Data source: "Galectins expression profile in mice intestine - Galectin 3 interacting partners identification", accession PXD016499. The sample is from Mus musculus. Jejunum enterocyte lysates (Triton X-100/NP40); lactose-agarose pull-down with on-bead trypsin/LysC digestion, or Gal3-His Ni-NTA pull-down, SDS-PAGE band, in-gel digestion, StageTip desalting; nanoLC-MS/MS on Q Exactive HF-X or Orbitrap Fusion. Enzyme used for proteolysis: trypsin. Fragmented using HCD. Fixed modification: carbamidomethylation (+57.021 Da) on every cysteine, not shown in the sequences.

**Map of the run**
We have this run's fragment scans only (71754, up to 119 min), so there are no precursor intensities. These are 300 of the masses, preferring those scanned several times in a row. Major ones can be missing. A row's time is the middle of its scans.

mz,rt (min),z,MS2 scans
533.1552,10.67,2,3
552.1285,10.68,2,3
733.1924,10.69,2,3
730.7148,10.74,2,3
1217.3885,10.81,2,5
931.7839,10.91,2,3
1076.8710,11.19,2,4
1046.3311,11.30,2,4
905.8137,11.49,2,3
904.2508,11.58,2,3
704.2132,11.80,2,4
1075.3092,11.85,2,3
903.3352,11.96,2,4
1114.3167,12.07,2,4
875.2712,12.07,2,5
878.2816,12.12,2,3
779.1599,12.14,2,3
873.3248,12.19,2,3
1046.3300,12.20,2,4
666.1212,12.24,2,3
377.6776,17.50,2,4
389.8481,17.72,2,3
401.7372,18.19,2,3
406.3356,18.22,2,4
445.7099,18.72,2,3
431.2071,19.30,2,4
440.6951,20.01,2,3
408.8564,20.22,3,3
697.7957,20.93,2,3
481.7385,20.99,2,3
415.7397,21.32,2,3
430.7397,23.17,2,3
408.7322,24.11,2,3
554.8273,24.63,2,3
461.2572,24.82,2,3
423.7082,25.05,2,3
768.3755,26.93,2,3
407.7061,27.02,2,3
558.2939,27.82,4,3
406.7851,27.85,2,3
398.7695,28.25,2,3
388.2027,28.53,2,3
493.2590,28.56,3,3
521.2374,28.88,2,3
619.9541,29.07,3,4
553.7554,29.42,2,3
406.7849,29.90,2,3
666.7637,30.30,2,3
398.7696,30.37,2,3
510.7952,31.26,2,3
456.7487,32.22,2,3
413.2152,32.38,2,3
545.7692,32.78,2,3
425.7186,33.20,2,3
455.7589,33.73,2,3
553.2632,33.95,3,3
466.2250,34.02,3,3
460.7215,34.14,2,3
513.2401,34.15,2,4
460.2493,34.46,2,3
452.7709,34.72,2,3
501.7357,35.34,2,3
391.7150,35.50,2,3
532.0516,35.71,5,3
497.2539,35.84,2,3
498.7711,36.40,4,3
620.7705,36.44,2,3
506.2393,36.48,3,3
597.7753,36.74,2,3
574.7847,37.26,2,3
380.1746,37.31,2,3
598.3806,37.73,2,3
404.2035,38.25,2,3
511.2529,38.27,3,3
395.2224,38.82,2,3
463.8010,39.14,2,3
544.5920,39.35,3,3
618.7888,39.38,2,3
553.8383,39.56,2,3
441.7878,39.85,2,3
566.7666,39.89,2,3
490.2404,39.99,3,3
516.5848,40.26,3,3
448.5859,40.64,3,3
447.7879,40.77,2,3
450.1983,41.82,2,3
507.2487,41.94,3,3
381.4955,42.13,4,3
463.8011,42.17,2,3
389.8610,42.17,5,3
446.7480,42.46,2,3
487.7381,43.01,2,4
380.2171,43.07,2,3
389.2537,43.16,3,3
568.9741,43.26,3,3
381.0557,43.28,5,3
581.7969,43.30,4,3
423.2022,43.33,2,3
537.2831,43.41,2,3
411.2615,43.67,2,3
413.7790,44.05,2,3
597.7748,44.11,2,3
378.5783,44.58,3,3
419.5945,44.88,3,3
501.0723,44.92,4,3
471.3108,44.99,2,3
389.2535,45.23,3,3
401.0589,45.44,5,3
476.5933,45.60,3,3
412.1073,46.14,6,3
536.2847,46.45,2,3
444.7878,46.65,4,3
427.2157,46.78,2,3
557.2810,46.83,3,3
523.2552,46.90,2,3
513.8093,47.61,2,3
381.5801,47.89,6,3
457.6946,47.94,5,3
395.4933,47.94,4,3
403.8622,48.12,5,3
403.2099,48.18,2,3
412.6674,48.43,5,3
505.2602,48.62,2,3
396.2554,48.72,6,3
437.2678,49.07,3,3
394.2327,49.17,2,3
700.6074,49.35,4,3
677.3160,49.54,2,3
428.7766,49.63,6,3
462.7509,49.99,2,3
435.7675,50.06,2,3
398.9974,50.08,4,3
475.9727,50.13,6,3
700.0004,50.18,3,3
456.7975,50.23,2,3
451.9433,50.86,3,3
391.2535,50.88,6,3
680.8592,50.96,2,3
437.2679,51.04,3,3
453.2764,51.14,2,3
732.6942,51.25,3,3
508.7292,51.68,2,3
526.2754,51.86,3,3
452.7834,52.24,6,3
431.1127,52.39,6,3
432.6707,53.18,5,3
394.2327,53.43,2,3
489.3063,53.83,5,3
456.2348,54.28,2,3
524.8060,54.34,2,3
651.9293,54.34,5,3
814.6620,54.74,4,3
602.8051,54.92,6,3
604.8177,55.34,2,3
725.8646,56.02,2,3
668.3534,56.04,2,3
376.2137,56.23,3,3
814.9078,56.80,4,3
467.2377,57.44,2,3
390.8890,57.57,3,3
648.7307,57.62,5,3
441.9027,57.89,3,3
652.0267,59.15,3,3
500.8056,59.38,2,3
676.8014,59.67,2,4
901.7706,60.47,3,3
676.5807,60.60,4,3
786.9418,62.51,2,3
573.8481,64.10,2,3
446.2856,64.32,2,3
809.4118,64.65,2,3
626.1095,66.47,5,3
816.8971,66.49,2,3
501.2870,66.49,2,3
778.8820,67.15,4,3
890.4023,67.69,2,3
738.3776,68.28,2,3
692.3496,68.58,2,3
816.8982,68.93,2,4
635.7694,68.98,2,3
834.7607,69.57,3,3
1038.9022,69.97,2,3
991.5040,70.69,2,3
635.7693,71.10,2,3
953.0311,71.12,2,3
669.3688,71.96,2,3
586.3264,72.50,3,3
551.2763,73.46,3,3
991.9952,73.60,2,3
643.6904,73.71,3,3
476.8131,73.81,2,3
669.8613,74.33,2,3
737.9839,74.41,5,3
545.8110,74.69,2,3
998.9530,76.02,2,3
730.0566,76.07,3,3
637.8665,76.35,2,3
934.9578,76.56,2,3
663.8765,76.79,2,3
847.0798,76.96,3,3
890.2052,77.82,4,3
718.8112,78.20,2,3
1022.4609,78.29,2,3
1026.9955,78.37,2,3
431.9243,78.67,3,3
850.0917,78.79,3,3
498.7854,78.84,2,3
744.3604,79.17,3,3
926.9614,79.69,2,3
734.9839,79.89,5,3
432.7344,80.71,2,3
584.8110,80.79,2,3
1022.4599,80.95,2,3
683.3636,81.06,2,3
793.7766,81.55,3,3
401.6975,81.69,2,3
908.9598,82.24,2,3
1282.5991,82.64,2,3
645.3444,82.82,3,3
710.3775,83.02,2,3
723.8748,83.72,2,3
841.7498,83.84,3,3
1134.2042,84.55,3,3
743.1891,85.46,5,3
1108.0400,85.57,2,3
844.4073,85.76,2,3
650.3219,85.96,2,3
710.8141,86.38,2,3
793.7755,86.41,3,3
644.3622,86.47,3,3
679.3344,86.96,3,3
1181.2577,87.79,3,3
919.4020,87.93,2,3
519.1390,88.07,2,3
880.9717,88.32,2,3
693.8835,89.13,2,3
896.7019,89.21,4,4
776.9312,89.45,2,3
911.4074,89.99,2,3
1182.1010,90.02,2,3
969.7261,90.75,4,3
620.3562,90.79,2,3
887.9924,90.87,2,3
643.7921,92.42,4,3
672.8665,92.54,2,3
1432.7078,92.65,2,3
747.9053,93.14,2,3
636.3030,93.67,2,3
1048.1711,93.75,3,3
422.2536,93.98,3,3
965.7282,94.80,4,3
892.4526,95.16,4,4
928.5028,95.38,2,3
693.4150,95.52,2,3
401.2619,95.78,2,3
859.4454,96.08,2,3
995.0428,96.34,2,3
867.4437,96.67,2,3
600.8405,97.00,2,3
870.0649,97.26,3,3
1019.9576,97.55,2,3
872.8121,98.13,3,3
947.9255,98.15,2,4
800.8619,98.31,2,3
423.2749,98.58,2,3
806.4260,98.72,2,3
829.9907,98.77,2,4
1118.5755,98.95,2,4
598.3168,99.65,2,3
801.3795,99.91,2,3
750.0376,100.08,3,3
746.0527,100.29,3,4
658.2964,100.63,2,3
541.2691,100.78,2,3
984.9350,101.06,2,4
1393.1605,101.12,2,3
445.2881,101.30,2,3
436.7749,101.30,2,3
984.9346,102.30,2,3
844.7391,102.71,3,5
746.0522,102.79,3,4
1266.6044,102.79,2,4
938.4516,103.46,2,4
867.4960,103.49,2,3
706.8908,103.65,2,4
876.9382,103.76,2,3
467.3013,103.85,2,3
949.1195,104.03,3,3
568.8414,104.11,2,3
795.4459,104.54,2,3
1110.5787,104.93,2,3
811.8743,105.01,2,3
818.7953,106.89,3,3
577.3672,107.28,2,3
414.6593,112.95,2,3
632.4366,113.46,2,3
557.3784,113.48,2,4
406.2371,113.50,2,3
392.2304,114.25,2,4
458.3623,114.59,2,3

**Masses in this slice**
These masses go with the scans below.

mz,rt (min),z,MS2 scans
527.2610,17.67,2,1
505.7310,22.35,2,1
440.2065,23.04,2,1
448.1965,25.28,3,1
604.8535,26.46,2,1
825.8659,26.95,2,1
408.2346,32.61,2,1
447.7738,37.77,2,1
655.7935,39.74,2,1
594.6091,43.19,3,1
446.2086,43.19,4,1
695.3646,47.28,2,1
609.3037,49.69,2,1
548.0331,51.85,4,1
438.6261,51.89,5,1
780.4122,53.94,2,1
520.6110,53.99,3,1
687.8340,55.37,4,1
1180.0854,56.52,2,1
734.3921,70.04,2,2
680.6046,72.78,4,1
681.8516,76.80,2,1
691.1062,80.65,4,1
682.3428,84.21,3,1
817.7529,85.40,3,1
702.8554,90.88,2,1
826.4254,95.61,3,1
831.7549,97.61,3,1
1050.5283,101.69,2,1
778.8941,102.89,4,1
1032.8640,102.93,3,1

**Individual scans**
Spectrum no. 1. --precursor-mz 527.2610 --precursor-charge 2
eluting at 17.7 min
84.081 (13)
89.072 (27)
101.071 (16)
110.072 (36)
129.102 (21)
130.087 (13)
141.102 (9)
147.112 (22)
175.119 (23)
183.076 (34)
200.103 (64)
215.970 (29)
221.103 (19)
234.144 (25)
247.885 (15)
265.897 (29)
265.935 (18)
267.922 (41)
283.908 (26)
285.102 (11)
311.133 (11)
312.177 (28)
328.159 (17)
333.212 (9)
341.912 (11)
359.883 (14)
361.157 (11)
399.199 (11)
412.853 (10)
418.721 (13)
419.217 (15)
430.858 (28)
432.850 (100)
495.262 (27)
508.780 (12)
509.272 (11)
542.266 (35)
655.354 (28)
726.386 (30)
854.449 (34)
Explained peaks: y1 147.112, y2 234.144, y3 333.212, b2 285.102, b6²⁺ 361.157, y1-H2O 129.102, y1-NH3 130.087, b2-CH4SO 221.103, precursor-CH4SO²⁺ 495.262, imm K-NH3 84.081, imm H 110.072
Top hit: HM[Oxidation]HIADVSK
Estimated confidence: 90%
Probably mixed in: AQQAITEHR, charge 2, m/z 527.28; its peaks: y1 175.119, b2 200.103, y2 312.177, b3 328.159, b4 399.199, y4 542.266, y5 655.354, y6 726.386, y7 854.449

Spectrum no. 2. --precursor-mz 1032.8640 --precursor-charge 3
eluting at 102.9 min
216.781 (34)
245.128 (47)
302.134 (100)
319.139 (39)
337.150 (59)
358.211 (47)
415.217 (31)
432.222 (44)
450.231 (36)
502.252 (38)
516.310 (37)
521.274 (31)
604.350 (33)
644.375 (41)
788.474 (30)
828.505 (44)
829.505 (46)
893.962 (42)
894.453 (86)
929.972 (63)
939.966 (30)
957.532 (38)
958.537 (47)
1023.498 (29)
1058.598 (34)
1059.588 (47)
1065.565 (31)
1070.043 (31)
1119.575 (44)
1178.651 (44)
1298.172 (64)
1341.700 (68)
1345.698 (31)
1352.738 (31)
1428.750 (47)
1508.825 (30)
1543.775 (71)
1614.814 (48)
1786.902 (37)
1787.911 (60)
Explained peaks: y4 516.310, y5 644.375, y7 828.505, y8 957.532, y9 1058.598, y17²⁺ 939.966, y19²⁺ 1070.043, y20²⁺ 1119.575, y23²⁺ 1298.172, y24²⁺ 1341.700, b3 302.134, b4 415.217, b5 502.252, b9 958.537, y9-NH3²⁺ 521.274, int PFI 358.211, int PFIVF 604.350, y7+i 829.505
Top hit: TAELSPFIVFIAPTDQGTQTEALQQLQK, carrying a sodium ion in place of a proton (+21.982 Da) at an undetermined site
Estimated confidence: 40%

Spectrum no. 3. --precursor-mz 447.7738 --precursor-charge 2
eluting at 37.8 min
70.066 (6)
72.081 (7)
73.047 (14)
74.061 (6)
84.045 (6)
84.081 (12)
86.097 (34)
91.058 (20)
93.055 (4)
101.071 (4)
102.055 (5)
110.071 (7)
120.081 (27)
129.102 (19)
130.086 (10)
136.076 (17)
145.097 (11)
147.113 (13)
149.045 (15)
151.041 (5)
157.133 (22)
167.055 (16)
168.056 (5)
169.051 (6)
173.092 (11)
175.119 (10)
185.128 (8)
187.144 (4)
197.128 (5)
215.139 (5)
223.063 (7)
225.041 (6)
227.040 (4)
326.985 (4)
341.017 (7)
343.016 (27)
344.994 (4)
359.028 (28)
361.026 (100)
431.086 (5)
Explained peaks: y1 147.113, b2 185.128, y1-H2O 129.102, y1-NH3 130.086, a2 157.133, imm E-H2O 84.045, imm K-NH3 84.081, imm L/I 86.097, imm E 102.055, imm H 110.071
Top hit: ALELAHLK
Estimated confidence: 80%

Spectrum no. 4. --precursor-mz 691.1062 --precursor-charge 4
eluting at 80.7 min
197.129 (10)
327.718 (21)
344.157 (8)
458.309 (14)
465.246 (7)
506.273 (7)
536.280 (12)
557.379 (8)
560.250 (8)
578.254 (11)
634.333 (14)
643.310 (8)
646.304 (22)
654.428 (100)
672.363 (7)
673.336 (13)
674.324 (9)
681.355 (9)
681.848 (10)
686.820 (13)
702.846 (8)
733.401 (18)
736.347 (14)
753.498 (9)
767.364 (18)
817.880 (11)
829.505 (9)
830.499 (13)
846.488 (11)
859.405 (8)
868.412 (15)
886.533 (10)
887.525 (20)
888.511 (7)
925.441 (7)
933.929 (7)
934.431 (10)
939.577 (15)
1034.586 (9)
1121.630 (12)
Explained peaks: y4 458.309, y5 557.379, y6 654.428, y6²⁺ 327.718, y7 753.498, y9 939.577, b5 643.310, b11²⁺ 646.304, b12²⁺ 702.846, b13²⁺ 767.364, b7-NH3 868.412, int VP 197.129
Top hit: [Acetyl]-KTFSHELSDFGLESTTGEVPVVAIR
Estimated confidence: 30%

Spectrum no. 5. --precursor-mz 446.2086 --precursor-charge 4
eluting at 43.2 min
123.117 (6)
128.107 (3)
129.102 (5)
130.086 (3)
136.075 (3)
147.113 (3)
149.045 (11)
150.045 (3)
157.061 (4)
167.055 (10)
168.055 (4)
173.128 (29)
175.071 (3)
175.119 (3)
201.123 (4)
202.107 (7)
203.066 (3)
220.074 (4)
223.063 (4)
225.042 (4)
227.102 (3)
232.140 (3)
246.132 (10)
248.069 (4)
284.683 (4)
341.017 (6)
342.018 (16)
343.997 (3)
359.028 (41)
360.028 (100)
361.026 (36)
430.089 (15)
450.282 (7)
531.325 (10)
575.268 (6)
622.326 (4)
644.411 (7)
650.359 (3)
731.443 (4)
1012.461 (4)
Explained peaks: y1 147.113, y3 450.282, y5 622.326, y9 1012.461, y10²⁺ 575.268, b2 201.123, y1-H2O 129.102, y1-NH3 130.086, a2 173.128
Top hit: SLSDMVHSDTSGDFRK
Estimated confidence: 90%

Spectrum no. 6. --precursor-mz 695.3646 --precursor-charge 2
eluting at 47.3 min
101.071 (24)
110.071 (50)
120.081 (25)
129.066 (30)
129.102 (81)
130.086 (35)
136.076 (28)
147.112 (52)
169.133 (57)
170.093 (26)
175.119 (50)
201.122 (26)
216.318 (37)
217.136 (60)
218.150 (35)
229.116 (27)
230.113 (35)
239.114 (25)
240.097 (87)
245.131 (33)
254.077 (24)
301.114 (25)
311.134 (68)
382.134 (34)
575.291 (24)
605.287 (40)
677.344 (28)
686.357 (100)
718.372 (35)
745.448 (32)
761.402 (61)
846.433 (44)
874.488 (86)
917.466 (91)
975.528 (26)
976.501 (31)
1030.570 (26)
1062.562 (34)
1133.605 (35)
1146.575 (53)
Explained peaks: y1 147.112, y2 218.150, y7 761.402, y8 874.488, y9 975.528, y10 1062.562, y11 1133.605, y1-H2O 129.102, y1-NH3 130.086, y2-NH3 201.122, b2-H2O 239.114, b2-NH3 240.097, b3-NH3 311.134, a1 101.071, precursor-H2O²⁺ 686.357, int DI 229.116
Top hit: QQASTLSDIEVAK
Estimated confidence: 99%

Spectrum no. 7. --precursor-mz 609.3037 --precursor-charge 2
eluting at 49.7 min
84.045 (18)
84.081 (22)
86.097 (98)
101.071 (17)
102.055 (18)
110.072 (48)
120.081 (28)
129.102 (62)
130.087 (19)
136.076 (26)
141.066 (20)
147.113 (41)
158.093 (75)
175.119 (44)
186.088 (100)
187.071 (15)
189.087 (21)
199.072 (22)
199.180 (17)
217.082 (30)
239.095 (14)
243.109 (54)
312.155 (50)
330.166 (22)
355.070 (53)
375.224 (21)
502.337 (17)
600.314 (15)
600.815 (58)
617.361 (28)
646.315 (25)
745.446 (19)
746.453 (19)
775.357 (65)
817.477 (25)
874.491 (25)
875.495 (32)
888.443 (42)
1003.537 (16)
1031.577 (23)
Explained peaks: y1 175.119, y5 646.315, y6 775.357, y7 888.443, b2 217.082, b3 330.166, y1-NH3 158.093, b2-H2O 199.072, b3-H2O 312.155, a2 189.087, imm E-H2O 84.045, imm L/I 86.097, imm E 102.055
Top hit: DTLLEENEVR
Estimated confidence: 99%

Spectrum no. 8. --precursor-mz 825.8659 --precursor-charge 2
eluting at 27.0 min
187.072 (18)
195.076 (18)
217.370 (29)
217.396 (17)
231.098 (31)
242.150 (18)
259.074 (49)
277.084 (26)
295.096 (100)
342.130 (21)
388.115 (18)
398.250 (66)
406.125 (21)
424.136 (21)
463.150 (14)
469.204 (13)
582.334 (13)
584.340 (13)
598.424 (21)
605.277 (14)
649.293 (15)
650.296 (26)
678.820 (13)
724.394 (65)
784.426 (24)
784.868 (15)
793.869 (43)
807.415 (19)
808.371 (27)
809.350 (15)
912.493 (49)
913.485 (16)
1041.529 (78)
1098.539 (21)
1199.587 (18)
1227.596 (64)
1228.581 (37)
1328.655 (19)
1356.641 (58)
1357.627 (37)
Explained peaks: y2 295.096, y3 424.136, b2 242.150, b3 398.250, b5 582.334, b7 784.426, b8 912.493, b9 1041.529, b10 1098.539, b11 1227.596, b12 1356.641, b12²⁺ 678.820, y2-CH4SO 231.098, y2-H2O 277.084, y3-H2O 406.125, precursor-CH4SO²⁺ 793.869, int EG 187.072, int GEEM[Oxidation] 463.150
Top hit: IQRPSTTQEGEEM[Oxidation]E
Estimated confidence: 99%

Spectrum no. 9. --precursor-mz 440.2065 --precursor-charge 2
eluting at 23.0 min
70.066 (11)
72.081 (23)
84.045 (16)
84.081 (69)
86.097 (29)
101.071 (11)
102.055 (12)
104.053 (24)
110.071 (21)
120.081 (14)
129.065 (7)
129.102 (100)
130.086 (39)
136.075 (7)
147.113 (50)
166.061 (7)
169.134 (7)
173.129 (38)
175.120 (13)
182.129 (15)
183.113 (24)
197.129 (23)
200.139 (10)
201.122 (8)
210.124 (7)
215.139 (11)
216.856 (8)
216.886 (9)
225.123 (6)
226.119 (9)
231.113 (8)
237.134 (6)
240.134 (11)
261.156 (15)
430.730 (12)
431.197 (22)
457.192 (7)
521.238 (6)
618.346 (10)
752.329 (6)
Explained peaks: y1 147.113, y2 261.156, y4 521.238, y1-H2O 129.102, y1-NH3 130.086, b2-H2O 210.124, a1 101.071, a2 200.139, precursor-H2O²⁺ 431.197, imm V 72.081, imm E-H2O 84.045, imm K-NH3 84.081, imm E 102.055, imm M 104.053
Top hit: QVMMENK
Estimated confidence: 65%

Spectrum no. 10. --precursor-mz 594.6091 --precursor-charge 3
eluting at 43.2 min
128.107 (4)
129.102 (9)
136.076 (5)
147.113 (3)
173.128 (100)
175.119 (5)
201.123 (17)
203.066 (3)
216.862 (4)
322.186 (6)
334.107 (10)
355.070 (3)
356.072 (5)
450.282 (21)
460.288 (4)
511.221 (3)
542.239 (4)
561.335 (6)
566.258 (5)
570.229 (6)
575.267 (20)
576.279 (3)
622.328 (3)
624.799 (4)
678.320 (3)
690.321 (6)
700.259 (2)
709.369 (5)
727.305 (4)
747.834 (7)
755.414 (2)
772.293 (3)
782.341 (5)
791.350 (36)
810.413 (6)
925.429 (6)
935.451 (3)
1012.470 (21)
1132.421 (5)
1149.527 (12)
Same neutral mass as scan 5, at another charge and at about the same time. Shared peaks include that scan's b2, y1, y3, y5, y9 and y10²⁺.
Explained peaks: y1 147.113, y3 450.282, y5 622.328, y7 810.413, y8 925.429, y9 1012.470, y10 1149.527, y10²⁺ 575.267, y11²⁺ 624.799, y12²⁺ 690.321, y13²⁺ 747.834, y14²⁺ 791.350, b2 201.123, y1-H2O 129.102, y10-H2O²⁺ 566.258, y14-H2O²⁺ 782.341, a2 173.128, int SD 203.066, int SDM 334.107
Top hit: SLSDMVHSDTSGDFRK
Estimated confidence: 99%

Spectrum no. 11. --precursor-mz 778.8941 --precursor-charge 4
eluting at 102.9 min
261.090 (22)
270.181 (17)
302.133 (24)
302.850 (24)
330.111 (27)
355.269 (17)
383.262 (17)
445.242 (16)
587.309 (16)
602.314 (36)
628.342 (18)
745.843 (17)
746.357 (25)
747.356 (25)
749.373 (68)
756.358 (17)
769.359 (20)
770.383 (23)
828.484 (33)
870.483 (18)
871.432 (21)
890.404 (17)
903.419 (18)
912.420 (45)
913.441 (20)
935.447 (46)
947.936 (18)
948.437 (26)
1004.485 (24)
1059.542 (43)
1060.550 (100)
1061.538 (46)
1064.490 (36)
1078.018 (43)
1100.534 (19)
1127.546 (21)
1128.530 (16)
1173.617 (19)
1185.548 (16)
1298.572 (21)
Explained peaks: y7 828.484, y16²⁺ 912.420, y17²⁺ 947.936, y18²⁺ 1004.485, y19²⁺ 1078.018, y20²⁺ 1127.546, b3 302.133, b7 746.357, y13-NH3²⁺ 747.356, y16-H2O²⁺ 903.419, int LSPF 445.242, y17²⁺+i 948.437
Top hit: TAELSPFIVFIAPTDQGTQTEALQQLQK and a calcium ion in place of two protons (+37.947 Da), position not fixed by the fragments
Estimated confidence: 40%

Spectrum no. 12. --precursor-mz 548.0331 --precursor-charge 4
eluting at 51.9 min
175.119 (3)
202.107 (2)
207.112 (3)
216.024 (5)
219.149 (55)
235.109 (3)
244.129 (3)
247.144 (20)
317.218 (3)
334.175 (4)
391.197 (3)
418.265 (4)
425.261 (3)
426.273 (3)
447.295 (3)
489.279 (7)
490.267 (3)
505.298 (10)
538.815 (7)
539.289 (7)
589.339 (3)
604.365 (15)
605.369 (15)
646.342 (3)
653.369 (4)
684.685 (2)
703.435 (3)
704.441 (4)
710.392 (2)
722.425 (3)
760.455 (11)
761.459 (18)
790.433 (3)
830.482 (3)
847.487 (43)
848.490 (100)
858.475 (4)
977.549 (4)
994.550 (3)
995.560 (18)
Explained peaks: y1 175.119, y3 425.261, y5 653.369, y6 790.433, y9²⁺ 539.289, y11²⁺ 646.342, y12²⁺ 710.392, y18³⁺ 684.685
Top hit: HPGDSIYKDVTSVHLDHLR
Estimated confidence: 90%
Probably mixed in: VFSGVVSTGLK, charge 2, m/z 547.32; its peaks: b2 247.144, y3 317.218, b3 334.175, b4 391.197, y4 418.265, b5 490.267, y5 505.298, y6 604.365, y7 703.435, y8 760.455, y9 847.487, y10 994.550

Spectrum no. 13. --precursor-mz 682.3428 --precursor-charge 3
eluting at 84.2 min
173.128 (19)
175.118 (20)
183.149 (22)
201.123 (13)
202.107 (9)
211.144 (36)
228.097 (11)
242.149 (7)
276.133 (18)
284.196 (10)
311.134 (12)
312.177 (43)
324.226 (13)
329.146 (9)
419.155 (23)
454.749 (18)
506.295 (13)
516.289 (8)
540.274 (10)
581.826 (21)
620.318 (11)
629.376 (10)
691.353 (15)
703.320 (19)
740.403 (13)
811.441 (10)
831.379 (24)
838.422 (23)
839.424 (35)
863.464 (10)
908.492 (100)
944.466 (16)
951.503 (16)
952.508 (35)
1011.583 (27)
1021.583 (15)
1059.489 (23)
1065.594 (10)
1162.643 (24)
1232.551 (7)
Explained peaks: y1 175.118, y2 312.177, y6 740.403, y7 811.441, y8 908.492, y8²⁺ 454.749, y9 1021.583, b2 228.097, b3 329.146, b3-H2O 311.134, int LLP 324.226
Top hit: [Acetyl]-ANTMSNYSLLPASLLDHR
Estimated confidence: 35%

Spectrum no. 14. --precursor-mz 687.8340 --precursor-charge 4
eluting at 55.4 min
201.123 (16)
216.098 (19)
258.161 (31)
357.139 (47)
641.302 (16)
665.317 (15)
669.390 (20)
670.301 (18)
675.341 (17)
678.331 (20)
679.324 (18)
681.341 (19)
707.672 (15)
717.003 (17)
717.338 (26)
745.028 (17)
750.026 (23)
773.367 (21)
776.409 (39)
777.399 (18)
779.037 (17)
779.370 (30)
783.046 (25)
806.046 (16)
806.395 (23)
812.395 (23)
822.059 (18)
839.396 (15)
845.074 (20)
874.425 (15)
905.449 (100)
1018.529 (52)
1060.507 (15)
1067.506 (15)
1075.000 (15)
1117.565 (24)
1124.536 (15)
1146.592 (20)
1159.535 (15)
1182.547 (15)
Explained peaks: none
Top hit: not identified

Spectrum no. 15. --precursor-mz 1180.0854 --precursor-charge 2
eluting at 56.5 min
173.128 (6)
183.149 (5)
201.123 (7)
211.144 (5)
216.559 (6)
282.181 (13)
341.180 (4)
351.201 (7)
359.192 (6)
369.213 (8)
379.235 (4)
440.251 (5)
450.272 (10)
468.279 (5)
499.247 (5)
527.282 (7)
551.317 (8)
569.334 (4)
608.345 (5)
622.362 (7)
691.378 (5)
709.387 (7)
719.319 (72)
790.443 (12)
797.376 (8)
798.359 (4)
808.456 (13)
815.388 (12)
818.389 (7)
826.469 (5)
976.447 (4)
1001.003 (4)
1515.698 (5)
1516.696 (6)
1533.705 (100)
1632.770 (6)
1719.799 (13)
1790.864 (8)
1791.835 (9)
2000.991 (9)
Explained peaks: y7 719.319, y8 818.389, y10 976.447, y16 1533.705, y17 1632.770, y18 1719.799, y19 1790.864, y21 2000.991, y21²⁺ 1001.003, b2 201.123, b4 359.192, b6 569.334, b9 826.469, y16-H2O 1515.698, y16-NH3 1516.696, b4-H2O 341.180, b6-H2O 551.317, b7-H2O 622.362, b8-H2O 709.387, b9-H2O 808.456, a2 173.128, int PI-CO 183.149, int PI 211.144, int PIA 282.181, int GTPI 369.213, int PIASV 468.279
Top hit: TVGTPIASVPGSTNTGTVPGSEKDS
Estimated confidence: 90%

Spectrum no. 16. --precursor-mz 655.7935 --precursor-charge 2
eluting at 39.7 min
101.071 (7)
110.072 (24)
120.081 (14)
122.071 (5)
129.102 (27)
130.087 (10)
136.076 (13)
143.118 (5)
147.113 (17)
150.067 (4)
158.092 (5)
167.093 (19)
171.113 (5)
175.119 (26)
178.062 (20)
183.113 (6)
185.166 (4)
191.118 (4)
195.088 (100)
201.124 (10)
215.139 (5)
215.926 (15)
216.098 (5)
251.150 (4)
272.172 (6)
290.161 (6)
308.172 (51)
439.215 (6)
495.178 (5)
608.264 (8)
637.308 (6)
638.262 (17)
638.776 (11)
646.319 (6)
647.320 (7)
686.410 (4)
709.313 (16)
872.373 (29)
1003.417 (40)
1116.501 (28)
Explained peaks: y1 175.119, y3 495.178, y4 608.264, y5 709.313, y6 872.373, y7 1003.417, y8 1116.501, b2 195.088, b3 308.172, b4 439.215, y1-NH3 158.092, b3-H2O 290.161, a2 167.093, int TL 215.139, int HL 251.150, imm H 110.072, imm Y 136.076
Top hit: GHLMYTLCCR
Estimated confidence: 99%

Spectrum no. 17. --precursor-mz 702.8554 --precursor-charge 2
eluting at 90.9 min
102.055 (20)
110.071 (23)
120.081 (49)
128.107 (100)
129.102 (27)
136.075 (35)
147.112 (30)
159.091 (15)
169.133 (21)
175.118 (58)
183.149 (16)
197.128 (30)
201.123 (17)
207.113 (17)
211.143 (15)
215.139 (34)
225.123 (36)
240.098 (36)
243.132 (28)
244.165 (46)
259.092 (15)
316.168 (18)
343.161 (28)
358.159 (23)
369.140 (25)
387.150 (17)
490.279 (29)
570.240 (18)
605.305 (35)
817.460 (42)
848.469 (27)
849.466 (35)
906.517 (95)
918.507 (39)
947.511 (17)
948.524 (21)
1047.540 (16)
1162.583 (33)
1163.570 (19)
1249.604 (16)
Explained peaks: y1 175.118, y4 490.279, y5 605.305, y7 817.460, y8 918.507, y9 1047.540, y10 1162.583, y11 1249.604, b2 243.132, b3 358.159, b2-H2O 225.123, b5-H2O 570.240, a1 128.107, a2 215.139, int IMA 316.168, imm E 102.055
Top hit: [Acetyl]-LSDETLVDIMAR
Estimated confidence: 85%

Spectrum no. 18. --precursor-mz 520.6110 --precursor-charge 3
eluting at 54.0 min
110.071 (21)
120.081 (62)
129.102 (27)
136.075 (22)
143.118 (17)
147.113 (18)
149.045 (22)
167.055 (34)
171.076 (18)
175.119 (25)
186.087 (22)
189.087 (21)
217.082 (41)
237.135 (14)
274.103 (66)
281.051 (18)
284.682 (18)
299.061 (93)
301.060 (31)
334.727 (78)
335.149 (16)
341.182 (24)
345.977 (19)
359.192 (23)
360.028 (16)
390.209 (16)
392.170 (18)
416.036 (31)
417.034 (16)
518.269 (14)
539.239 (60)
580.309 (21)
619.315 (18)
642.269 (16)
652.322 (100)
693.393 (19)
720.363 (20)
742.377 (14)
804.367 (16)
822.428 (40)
Explained peaks: y1 175.119, y4 390.209, y5 518.269, y6 619.315, y7 720.363, b2 237.135, b5 580.309, b6 693.393, imm H 110.071, imm F 120.081
Top hit: HVITELFTTQSGAR
Estimated confidence: 99%

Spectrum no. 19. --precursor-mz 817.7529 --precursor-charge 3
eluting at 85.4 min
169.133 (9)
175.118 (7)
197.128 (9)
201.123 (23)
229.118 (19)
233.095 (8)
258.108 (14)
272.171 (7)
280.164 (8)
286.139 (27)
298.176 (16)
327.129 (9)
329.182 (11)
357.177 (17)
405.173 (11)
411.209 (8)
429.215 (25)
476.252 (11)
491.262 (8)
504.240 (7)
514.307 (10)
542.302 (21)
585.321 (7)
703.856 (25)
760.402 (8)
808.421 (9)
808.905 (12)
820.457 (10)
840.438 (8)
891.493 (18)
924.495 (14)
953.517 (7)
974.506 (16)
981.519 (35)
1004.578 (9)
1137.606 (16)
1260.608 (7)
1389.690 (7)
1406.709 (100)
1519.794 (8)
Explained peaks: y5 585.321, y8 924.495, y9 981.519, y9²⁺ 491.262, y11 1137.606, y14 1406.709, y14²⁺ 703.856, y15 1519.794, y15²⁺ 760.402, y19²⁺ 974.506, b2 229.118, b3 286.139, b4 357.177, b5 504.240, y14-NH3 1389.690, a2 201.123, a4 329.182, a5 476.252, int PV-CO 169.133, int PV 197.128, int TM 233.095, int EGA 258.108, int PVT-H2O 280.164, int PVT 298.176, int PGDG 327.129, int PVTM 429.215, int PVTML 542.302
Top hit: VEGAFPVTMLPGDGVGPELMHAVK
Estimated confidence: 90%

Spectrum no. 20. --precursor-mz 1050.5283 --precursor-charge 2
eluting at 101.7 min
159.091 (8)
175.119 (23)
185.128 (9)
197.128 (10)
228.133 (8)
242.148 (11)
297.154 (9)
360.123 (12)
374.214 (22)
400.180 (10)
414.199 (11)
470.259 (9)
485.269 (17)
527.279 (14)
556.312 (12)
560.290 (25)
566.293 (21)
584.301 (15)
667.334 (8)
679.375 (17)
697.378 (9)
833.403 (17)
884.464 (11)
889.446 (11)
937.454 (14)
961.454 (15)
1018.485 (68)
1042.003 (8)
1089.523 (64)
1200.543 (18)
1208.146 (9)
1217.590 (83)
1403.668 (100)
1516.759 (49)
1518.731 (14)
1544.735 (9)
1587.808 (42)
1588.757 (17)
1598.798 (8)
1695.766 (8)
Explained peaks: y1 175.119, y3 374.214, y4 560.290, y6 833.403, y7 961.454, y8 1018.485, y9 1089.523, y10 1217.590, y11 1403.668, y12 1516.759, y13 1587.808, b3 228.133, b5 400.180, b7 584.301, b8 697.378, y10-NH3 1200.543, b7-H2O 566.293, b8-H2O 679.375, precursor-NH3²⁺ 1042.003, int LA 185.128, int GLA 242.148, imm W 159.091
Top hit: GLGN[Deamidated]GLALWQAGQCLWAQR
Estimated confidence: 95%

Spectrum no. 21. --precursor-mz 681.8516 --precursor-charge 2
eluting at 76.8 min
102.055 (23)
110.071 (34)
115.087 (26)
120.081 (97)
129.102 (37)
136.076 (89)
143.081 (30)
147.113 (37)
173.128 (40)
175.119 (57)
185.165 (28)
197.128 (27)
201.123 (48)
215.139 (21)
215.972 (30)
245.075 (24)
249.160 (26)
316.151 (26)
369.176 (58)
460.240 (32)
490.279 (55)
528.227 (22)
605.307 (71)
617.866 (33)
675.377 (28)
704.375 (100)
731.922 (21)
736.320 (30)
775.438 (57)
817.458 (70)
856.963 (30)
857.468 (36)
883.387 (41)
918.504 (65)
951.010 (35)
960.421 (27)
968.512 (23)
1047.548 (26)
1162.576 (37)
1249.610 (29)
Relative to scan 17, the neutral mass is about 42.01 Da lighter. Recurring here: scan 17's y1, y4, y5, y7, y8, y9, y10 and y11. Moved by the same mass: scan 17's b2 to 201.123, b3 to 316.151.
Explained peaks: y1 175.119, y4 490.279, y5 605.307, y6 704.375, y7 817.458, y8 918.504, y9 1047.548, y10 1162.576, y11 1249.610, b2 201.123, b3 316.151, b5-H2O 528.227, a2 173.128, int TL-H2O 197.128, int TL 215.139, int DE 245.075, imm E 102.055
Top hit: LSDETLVDIMAR
Estimated confidence: 99%

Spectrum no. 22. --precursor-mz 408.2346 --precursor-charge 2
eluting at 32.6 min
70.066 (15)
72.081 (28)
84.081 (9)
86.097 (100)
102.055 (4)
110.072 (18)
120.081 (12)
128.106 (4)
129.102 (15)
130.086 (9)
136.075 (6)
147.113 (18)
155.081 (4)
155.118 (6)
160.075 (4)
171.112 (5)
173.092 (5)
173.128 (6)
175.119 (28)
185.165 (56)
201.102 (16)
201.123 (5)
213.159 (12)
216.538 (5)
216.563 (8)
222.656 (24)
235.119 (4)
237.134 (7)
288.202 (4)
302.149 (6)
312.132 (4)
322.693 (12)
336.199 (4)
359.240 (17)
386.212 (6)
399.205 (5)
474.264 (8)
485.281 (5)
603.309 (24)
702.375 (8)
Explained peaks: y1 175.119, y2 288.202, y3 359.240, y4 474.264, y5 603.309, y6 702.375, b2 213.159, a2 185.165, imm V 72.081, imm L/I 86.097, imm E 102.055
Top hit: IVEDAIR
Estimated confidence: 99%

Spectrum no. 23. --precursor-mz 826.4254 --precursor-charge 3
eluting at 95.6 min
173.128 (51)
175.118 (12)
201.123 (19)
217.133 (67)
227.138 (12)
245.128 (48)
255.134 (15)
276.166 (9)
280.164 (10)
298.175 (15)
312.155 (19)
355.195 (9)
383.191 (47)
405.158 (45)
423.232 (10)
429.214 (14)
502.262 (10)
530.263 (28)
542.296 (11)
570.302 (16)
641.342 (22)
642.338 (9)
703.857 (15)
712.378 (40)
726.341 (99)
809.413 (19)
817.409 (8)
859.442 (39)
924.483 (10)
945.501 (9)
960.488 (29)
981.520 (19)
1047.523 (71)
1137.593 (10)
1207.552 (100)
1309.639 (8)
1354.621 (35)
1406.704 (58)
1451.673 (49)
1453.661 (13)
Explained peaks: y8 924.483, y9 981.520, y11 1137.593, y13 1309.639, y14 1406.704, y14²⁺ 703.857, b2 255.134, b3 312.155, b4 383.191, b5 530.263, y16-NH3²⁺ 817.409, b8-H2O 809.413, a2 227.138, a4 355.195, a5 502.262, int PVT-H2O 280.164, int PVT 298.175, int PVTM 429.214, int PVTML 542.296
Top hit: [Delta:H(2)C(2)]-VEGAFPVTMLPGDGVGPELMHAVK
Estimated confidence: 40%

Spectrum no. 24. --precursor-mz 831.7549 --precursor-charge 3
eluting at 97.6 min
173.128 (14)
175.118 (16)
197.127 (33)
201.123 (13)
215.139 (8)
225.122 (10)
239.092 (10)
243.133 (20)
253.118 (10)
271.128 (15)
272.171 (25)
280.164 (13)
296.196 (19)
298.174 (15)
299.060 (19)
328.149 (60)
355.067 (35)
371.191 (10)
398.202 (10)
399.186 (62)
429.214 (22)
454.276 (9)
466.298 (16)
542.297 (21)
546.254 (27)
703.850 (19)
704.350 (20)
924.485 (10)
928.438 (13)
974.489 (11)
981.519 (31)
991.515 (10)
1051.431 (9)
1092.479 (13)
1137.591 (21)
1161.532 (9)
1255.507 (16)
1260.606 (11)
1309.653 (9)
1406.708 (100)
Explained peaks: y4 454.276, y8 924.485, y9 981.519, y11 1137.591, y13 1309.653, y14 1406.708, y14²⁺ 703.850, y19²⁺ 974.489, b2 271.128, b3 328.149, b4 399.186, b5 546.254, b2-H2O 253.118, a2 243.133, a4 371.191, int VT-CO 173.128, int PV 197.127, int VT 201.123, int PVT-H2O 280.164, int PVT 298.174, int PVTM 429.214, int PVTML 542.297, y14²⁺+i 704.350
Top hit: [Acetyl]-VEGAFPVTMLPGDGVGPELMHAVK
Estimated confidence: 40%

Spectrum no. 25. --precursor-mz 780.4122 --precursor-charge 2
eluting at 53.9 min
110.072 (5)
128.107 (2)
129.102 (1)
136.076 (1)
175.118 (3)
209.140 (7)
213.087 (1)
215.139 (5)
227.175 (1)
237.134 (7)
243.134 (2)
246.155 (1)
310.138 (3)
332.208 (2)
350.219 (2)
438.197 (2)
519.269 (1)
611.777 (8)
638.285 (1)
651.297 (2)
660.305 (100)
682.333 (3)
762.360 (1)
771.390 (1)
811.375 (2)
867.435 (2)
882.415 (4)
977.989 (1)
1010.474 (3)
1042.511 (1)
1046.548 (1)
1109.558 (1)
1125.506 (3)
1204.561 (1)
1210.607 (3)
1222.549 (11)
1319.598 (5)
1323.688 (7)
Explained peaks: y1 175.118, y2 246.155, y8 867.435, y10 1109.558, y11 1210.607, y12 1323.688, b2 237.134, b3 350.219, b3-H2O 332.208, a2 209.140, imm H 110.072
Top hit: HVITELFTTQSGAR
Estimated confidence: 90%
Probably mixed in: ELPPDQAEYCIAR, charge 2, m/z 781.37; its peaks: b2 243.134, y4 519.269, y5 682.333, y6 811.375, y7 882.415, y8 1010.474, y9 1125.506, y10 1222.549, y11 1319.598

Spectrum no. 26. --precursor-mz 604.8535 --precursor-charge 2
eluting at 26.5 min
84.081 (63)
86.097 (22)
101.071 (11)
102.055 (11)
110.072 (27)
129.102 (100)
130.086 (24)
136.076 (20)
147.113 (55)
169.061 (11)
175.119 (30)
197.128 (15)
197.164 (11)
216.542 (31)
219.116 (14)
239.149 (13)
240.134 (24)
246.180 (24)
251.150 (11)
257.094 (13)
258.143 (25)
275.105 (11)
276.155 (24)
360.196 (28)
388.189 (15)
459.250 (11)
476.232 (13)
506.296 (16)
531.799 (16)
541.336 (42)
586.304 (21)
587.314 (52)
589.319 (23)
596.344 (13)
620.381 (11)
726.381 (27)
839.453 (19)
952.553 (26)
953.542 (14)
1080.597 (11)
Explained peaks: y1 147.113, y2 276.155, y4 476.232, y5 589.319, y6 726.381, y7 839.453, y8 952.553, y9 1080.597, b5 620.381, b9²⁺ 531.799, y1-H2O 129.102, y1-NH3 130.086, y2-H2O 258.143, b2-H2O 239.149, b2-NH3 240.134, precursor-NH3²⁺ 596.344, imm K-NH3 84.081, imm L/I 86.097, imm Q 101.071, imm E 102.055, imm H 110.072
Top hit: KQLLHLAEEK
Estimated confidence: 99%

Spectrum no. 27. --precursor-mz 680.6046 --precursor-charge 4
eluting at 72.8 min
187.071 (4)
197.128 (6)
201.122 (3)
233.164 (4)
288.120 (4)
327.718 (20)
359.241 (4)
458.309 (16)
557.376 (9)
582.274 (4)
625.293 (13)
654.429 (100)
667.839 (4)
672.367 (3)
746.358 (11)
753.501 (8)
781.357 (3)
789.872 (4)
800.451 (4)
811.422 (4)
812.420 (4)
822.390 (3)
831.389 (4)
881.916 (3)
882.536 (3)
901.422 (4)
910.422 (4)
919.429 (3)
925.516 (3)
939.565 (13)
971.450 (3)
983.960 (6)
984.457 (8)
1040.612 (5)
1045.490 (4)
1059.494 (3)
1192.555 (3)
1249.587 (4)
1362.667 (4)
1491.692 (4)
Explained peaks: y3 359.241, y4 458.309, y5 557.376, y6 654.429, y6²⁺ 327.718, y7 753.501, y8 882.536, y9 939.565, y10 1040.612, b9 1045.490, b10 1192.555, b11 1249.587, b11²⁺ 625.293, b12 1362.667, b13 1491.692, b13²⁺ 746.358, b14²⁺ 789.872, b17²⁺ 919.429, b18²⁺ 983.960, b14-NH3²⁺ 781.357, b15-H2O²⁺ 831.389, b16-H2O²⁺ 881.916, b17-H2O²⁺ 910.422, int GE 187.071, int VP 197.128, int LS 201.122, int TGE 288.120, b18²⁺+i 984.457
Top hit: KTFSHELSDFGLESTTGEVPVVAIR
Estimated confidence: 99%

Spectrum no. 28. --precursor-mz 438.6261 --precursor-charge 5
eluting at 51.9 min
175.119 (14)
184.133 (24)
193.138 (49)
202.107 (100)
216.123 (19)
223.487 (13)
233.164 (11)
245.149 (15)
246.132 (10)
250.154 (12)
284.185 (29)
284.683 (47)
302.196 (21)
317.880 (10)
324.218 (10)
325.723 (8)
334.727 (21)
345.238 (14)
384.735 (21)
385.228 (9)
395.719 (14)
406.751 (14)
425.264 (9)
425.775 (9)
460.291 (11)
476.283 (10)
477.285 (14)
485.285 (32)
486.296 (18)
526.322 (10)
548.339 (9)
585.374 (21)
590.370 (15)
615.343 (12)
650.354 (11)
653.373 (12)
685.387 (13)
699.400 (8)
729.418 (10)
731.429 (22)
The same neutral mass as scan 12, in a different charge state and at about the same time. Shared peaks include scan 12's y1, y3 and y5.
Explained peaks: y1 175.119, y3 425.264, y5 653.373, y6²⁺ 395.719
Top hit: HPGDSIYKDVTSVHLDHLR
Estimated confidence: 60%

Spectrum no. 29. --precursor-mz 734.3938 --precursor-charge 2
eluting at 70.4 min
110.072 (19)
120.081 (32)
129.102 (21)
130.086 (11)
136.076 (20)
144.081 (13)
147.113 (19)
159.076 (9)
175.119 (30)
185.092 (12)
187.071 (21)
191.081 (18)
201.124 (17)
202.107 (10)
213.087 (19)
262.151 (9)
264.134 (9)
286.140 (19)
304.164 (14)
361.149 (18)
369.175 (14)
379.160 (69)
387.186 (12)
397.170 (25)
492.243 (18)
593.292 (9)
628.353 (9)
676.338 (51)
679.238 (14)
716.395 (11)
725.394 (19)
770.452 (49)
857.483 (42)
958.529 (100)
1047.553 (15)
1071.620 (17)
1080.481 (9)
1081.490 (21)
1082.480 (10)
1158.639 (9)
Explained peaks: y1 175.119, y2 262.151, y7 770.452, y8 857.483, y9 958.529, y10 1071.620, y11 1158.639, y12²⁺ 628.353, b2 213.087, b4 397.170, b4-H2O 379.160, b5-H2O 492.243, b6-H2O 593.292, a2 185.092, a4 369.175, precursor-H2O²⁺ 725.394, int SL 201.124, int TSP 286.140
Top hit: [Delta:H(2)C(2)]-EGPSLTSPAQVLSR
Estimated confidence: 85%

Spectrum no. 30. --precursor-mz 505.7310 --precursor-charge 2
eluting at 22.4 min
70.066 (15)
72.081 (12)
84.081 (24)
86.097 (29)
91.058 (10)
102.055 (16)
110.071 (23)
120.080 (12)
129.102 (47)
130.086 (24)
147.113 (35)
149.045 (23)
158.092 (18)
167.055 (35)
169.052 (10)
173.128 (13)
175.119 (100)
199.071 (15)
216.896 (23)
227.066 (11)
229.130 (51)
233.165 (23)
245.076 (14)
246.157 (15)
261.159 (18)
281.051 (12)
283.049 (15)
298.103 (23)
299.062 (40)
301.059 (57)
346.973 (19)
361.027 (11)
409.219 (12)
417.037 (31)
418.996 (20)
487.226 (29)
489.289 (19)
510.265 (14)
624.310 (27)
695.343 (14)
Explained peaks: y1 175.119, y2 246.157, y3 409.219, y4 510.265, y5 624.310, y6 695.343, b2 245.076, y1-NH3 158.092, y2-NH3 229.130, b2-H2O 227.066, b3-H2O 298.103, a1 102.055
Top hit: EDAANTYAR
Estimated confidence: 99%

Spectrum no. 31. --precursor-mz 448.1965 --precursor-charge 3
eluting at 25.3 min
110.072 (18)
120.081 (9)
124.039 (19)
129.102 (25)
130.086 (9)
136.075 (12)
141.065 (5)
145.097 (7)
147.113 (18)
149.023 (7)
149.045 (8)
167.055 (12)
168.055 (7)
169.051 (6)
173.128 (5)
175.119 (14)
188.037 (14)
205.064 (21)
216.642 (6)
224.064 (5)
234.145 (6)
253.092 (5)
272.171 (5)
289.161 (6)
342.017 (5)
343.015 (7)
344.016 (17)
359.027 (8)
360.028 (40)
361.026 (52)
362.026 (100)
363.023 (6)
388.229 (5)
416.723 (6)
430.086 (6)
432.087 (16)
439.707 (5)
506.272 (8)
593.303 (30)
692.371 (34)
Explained peaks: y1 147.113, y1-H2O 129.102, y1-NH3 130.086, a2 145.097, imm H 110.072, imm F 120.081, imm Y 136.075
Top hit: TADHQYM[Oxidation]EGFK
Estimated confidence: 60%

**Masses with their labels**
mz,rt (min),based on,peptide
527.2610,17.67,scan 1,HM[Oxidation]HIADVSK
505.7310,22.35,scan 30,EDAANTYAR
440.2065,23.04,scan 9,QVMMENK (uncertain)
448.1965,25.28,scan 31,TADHQYM[Oxidation]EGFK (uncertain)
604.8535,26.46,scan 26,KQLLHLAEEK
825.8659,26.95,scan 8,IQRPSTTQEGEEM[Oxidation]E
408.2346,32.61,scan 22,IVEDAIR
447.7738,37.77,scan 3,ALELAHLK (uncertain)
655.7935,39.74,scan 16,GHLMYTLCCR
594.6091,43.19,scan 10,SLSDMVHSDTSGDFRK
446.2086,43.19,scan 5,SLSDMVHSDTSGDFRK
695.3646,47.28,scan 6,QQASTLSDIEVAK
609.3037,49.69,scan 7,DTLLEENEVR
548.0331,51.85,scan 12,HPGDSIYKDVTSVHLDHLR
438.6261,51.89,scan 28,HPGDSIYKDVTSVHLDHLR (uncertain)
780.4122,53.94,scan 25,HVITELFTTQSGAR
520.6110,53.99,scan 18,HVITELFTTQSGAR
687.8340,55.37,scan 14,unknown
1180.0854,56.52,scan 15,TVGTPIASVPGSTNTGTVPGSEKDS
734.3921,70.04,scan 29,[Delta:H(2)C(2)]-EGPSLTSPAQVLSR
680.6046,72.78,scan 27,KTFSHELSDFGLESTTGEVPVVAIR
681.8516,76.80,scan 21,LSDETLVDIMAR
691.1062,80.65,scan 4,[Acetyl]-KTFSHELSDFGLESTTGEVPVVAIR (only a guess)
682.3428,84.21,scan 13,[Acetyl]-ANTMSNYSLLPASLLDHR (only a guess)
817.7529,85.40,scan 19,VEGAFPVTMLPGDGVGPELMHAVK
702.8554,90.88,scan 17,[Acetyl]-LSDETLVDIMAR
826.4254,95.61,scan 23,[Delta:H(2)C(2)]-VEGAFPVTMLPGDGVGPELMHAVK (only a guess)
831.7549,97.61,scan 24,[Acetyl]-VEGAFPVTMLPGDGVGPELMHAVK (only a guess)
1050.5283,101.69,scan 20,GLGN[Deamidated]GLALWQAGQCLWAQR
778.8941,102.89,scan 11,"TAELSPFIVFIAPTDQGTQTEALQQLQK, carrying a calcium ion in place of two protons (+37.947 Da) at an undetermined site (only a guess)"
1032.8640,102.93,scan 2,"TAELSPFIVFIAPTDQGTQTEALQQLQK, carrying a sodium ion in place of a proton (+21.982 Da) at an undetermined site (only a guess)"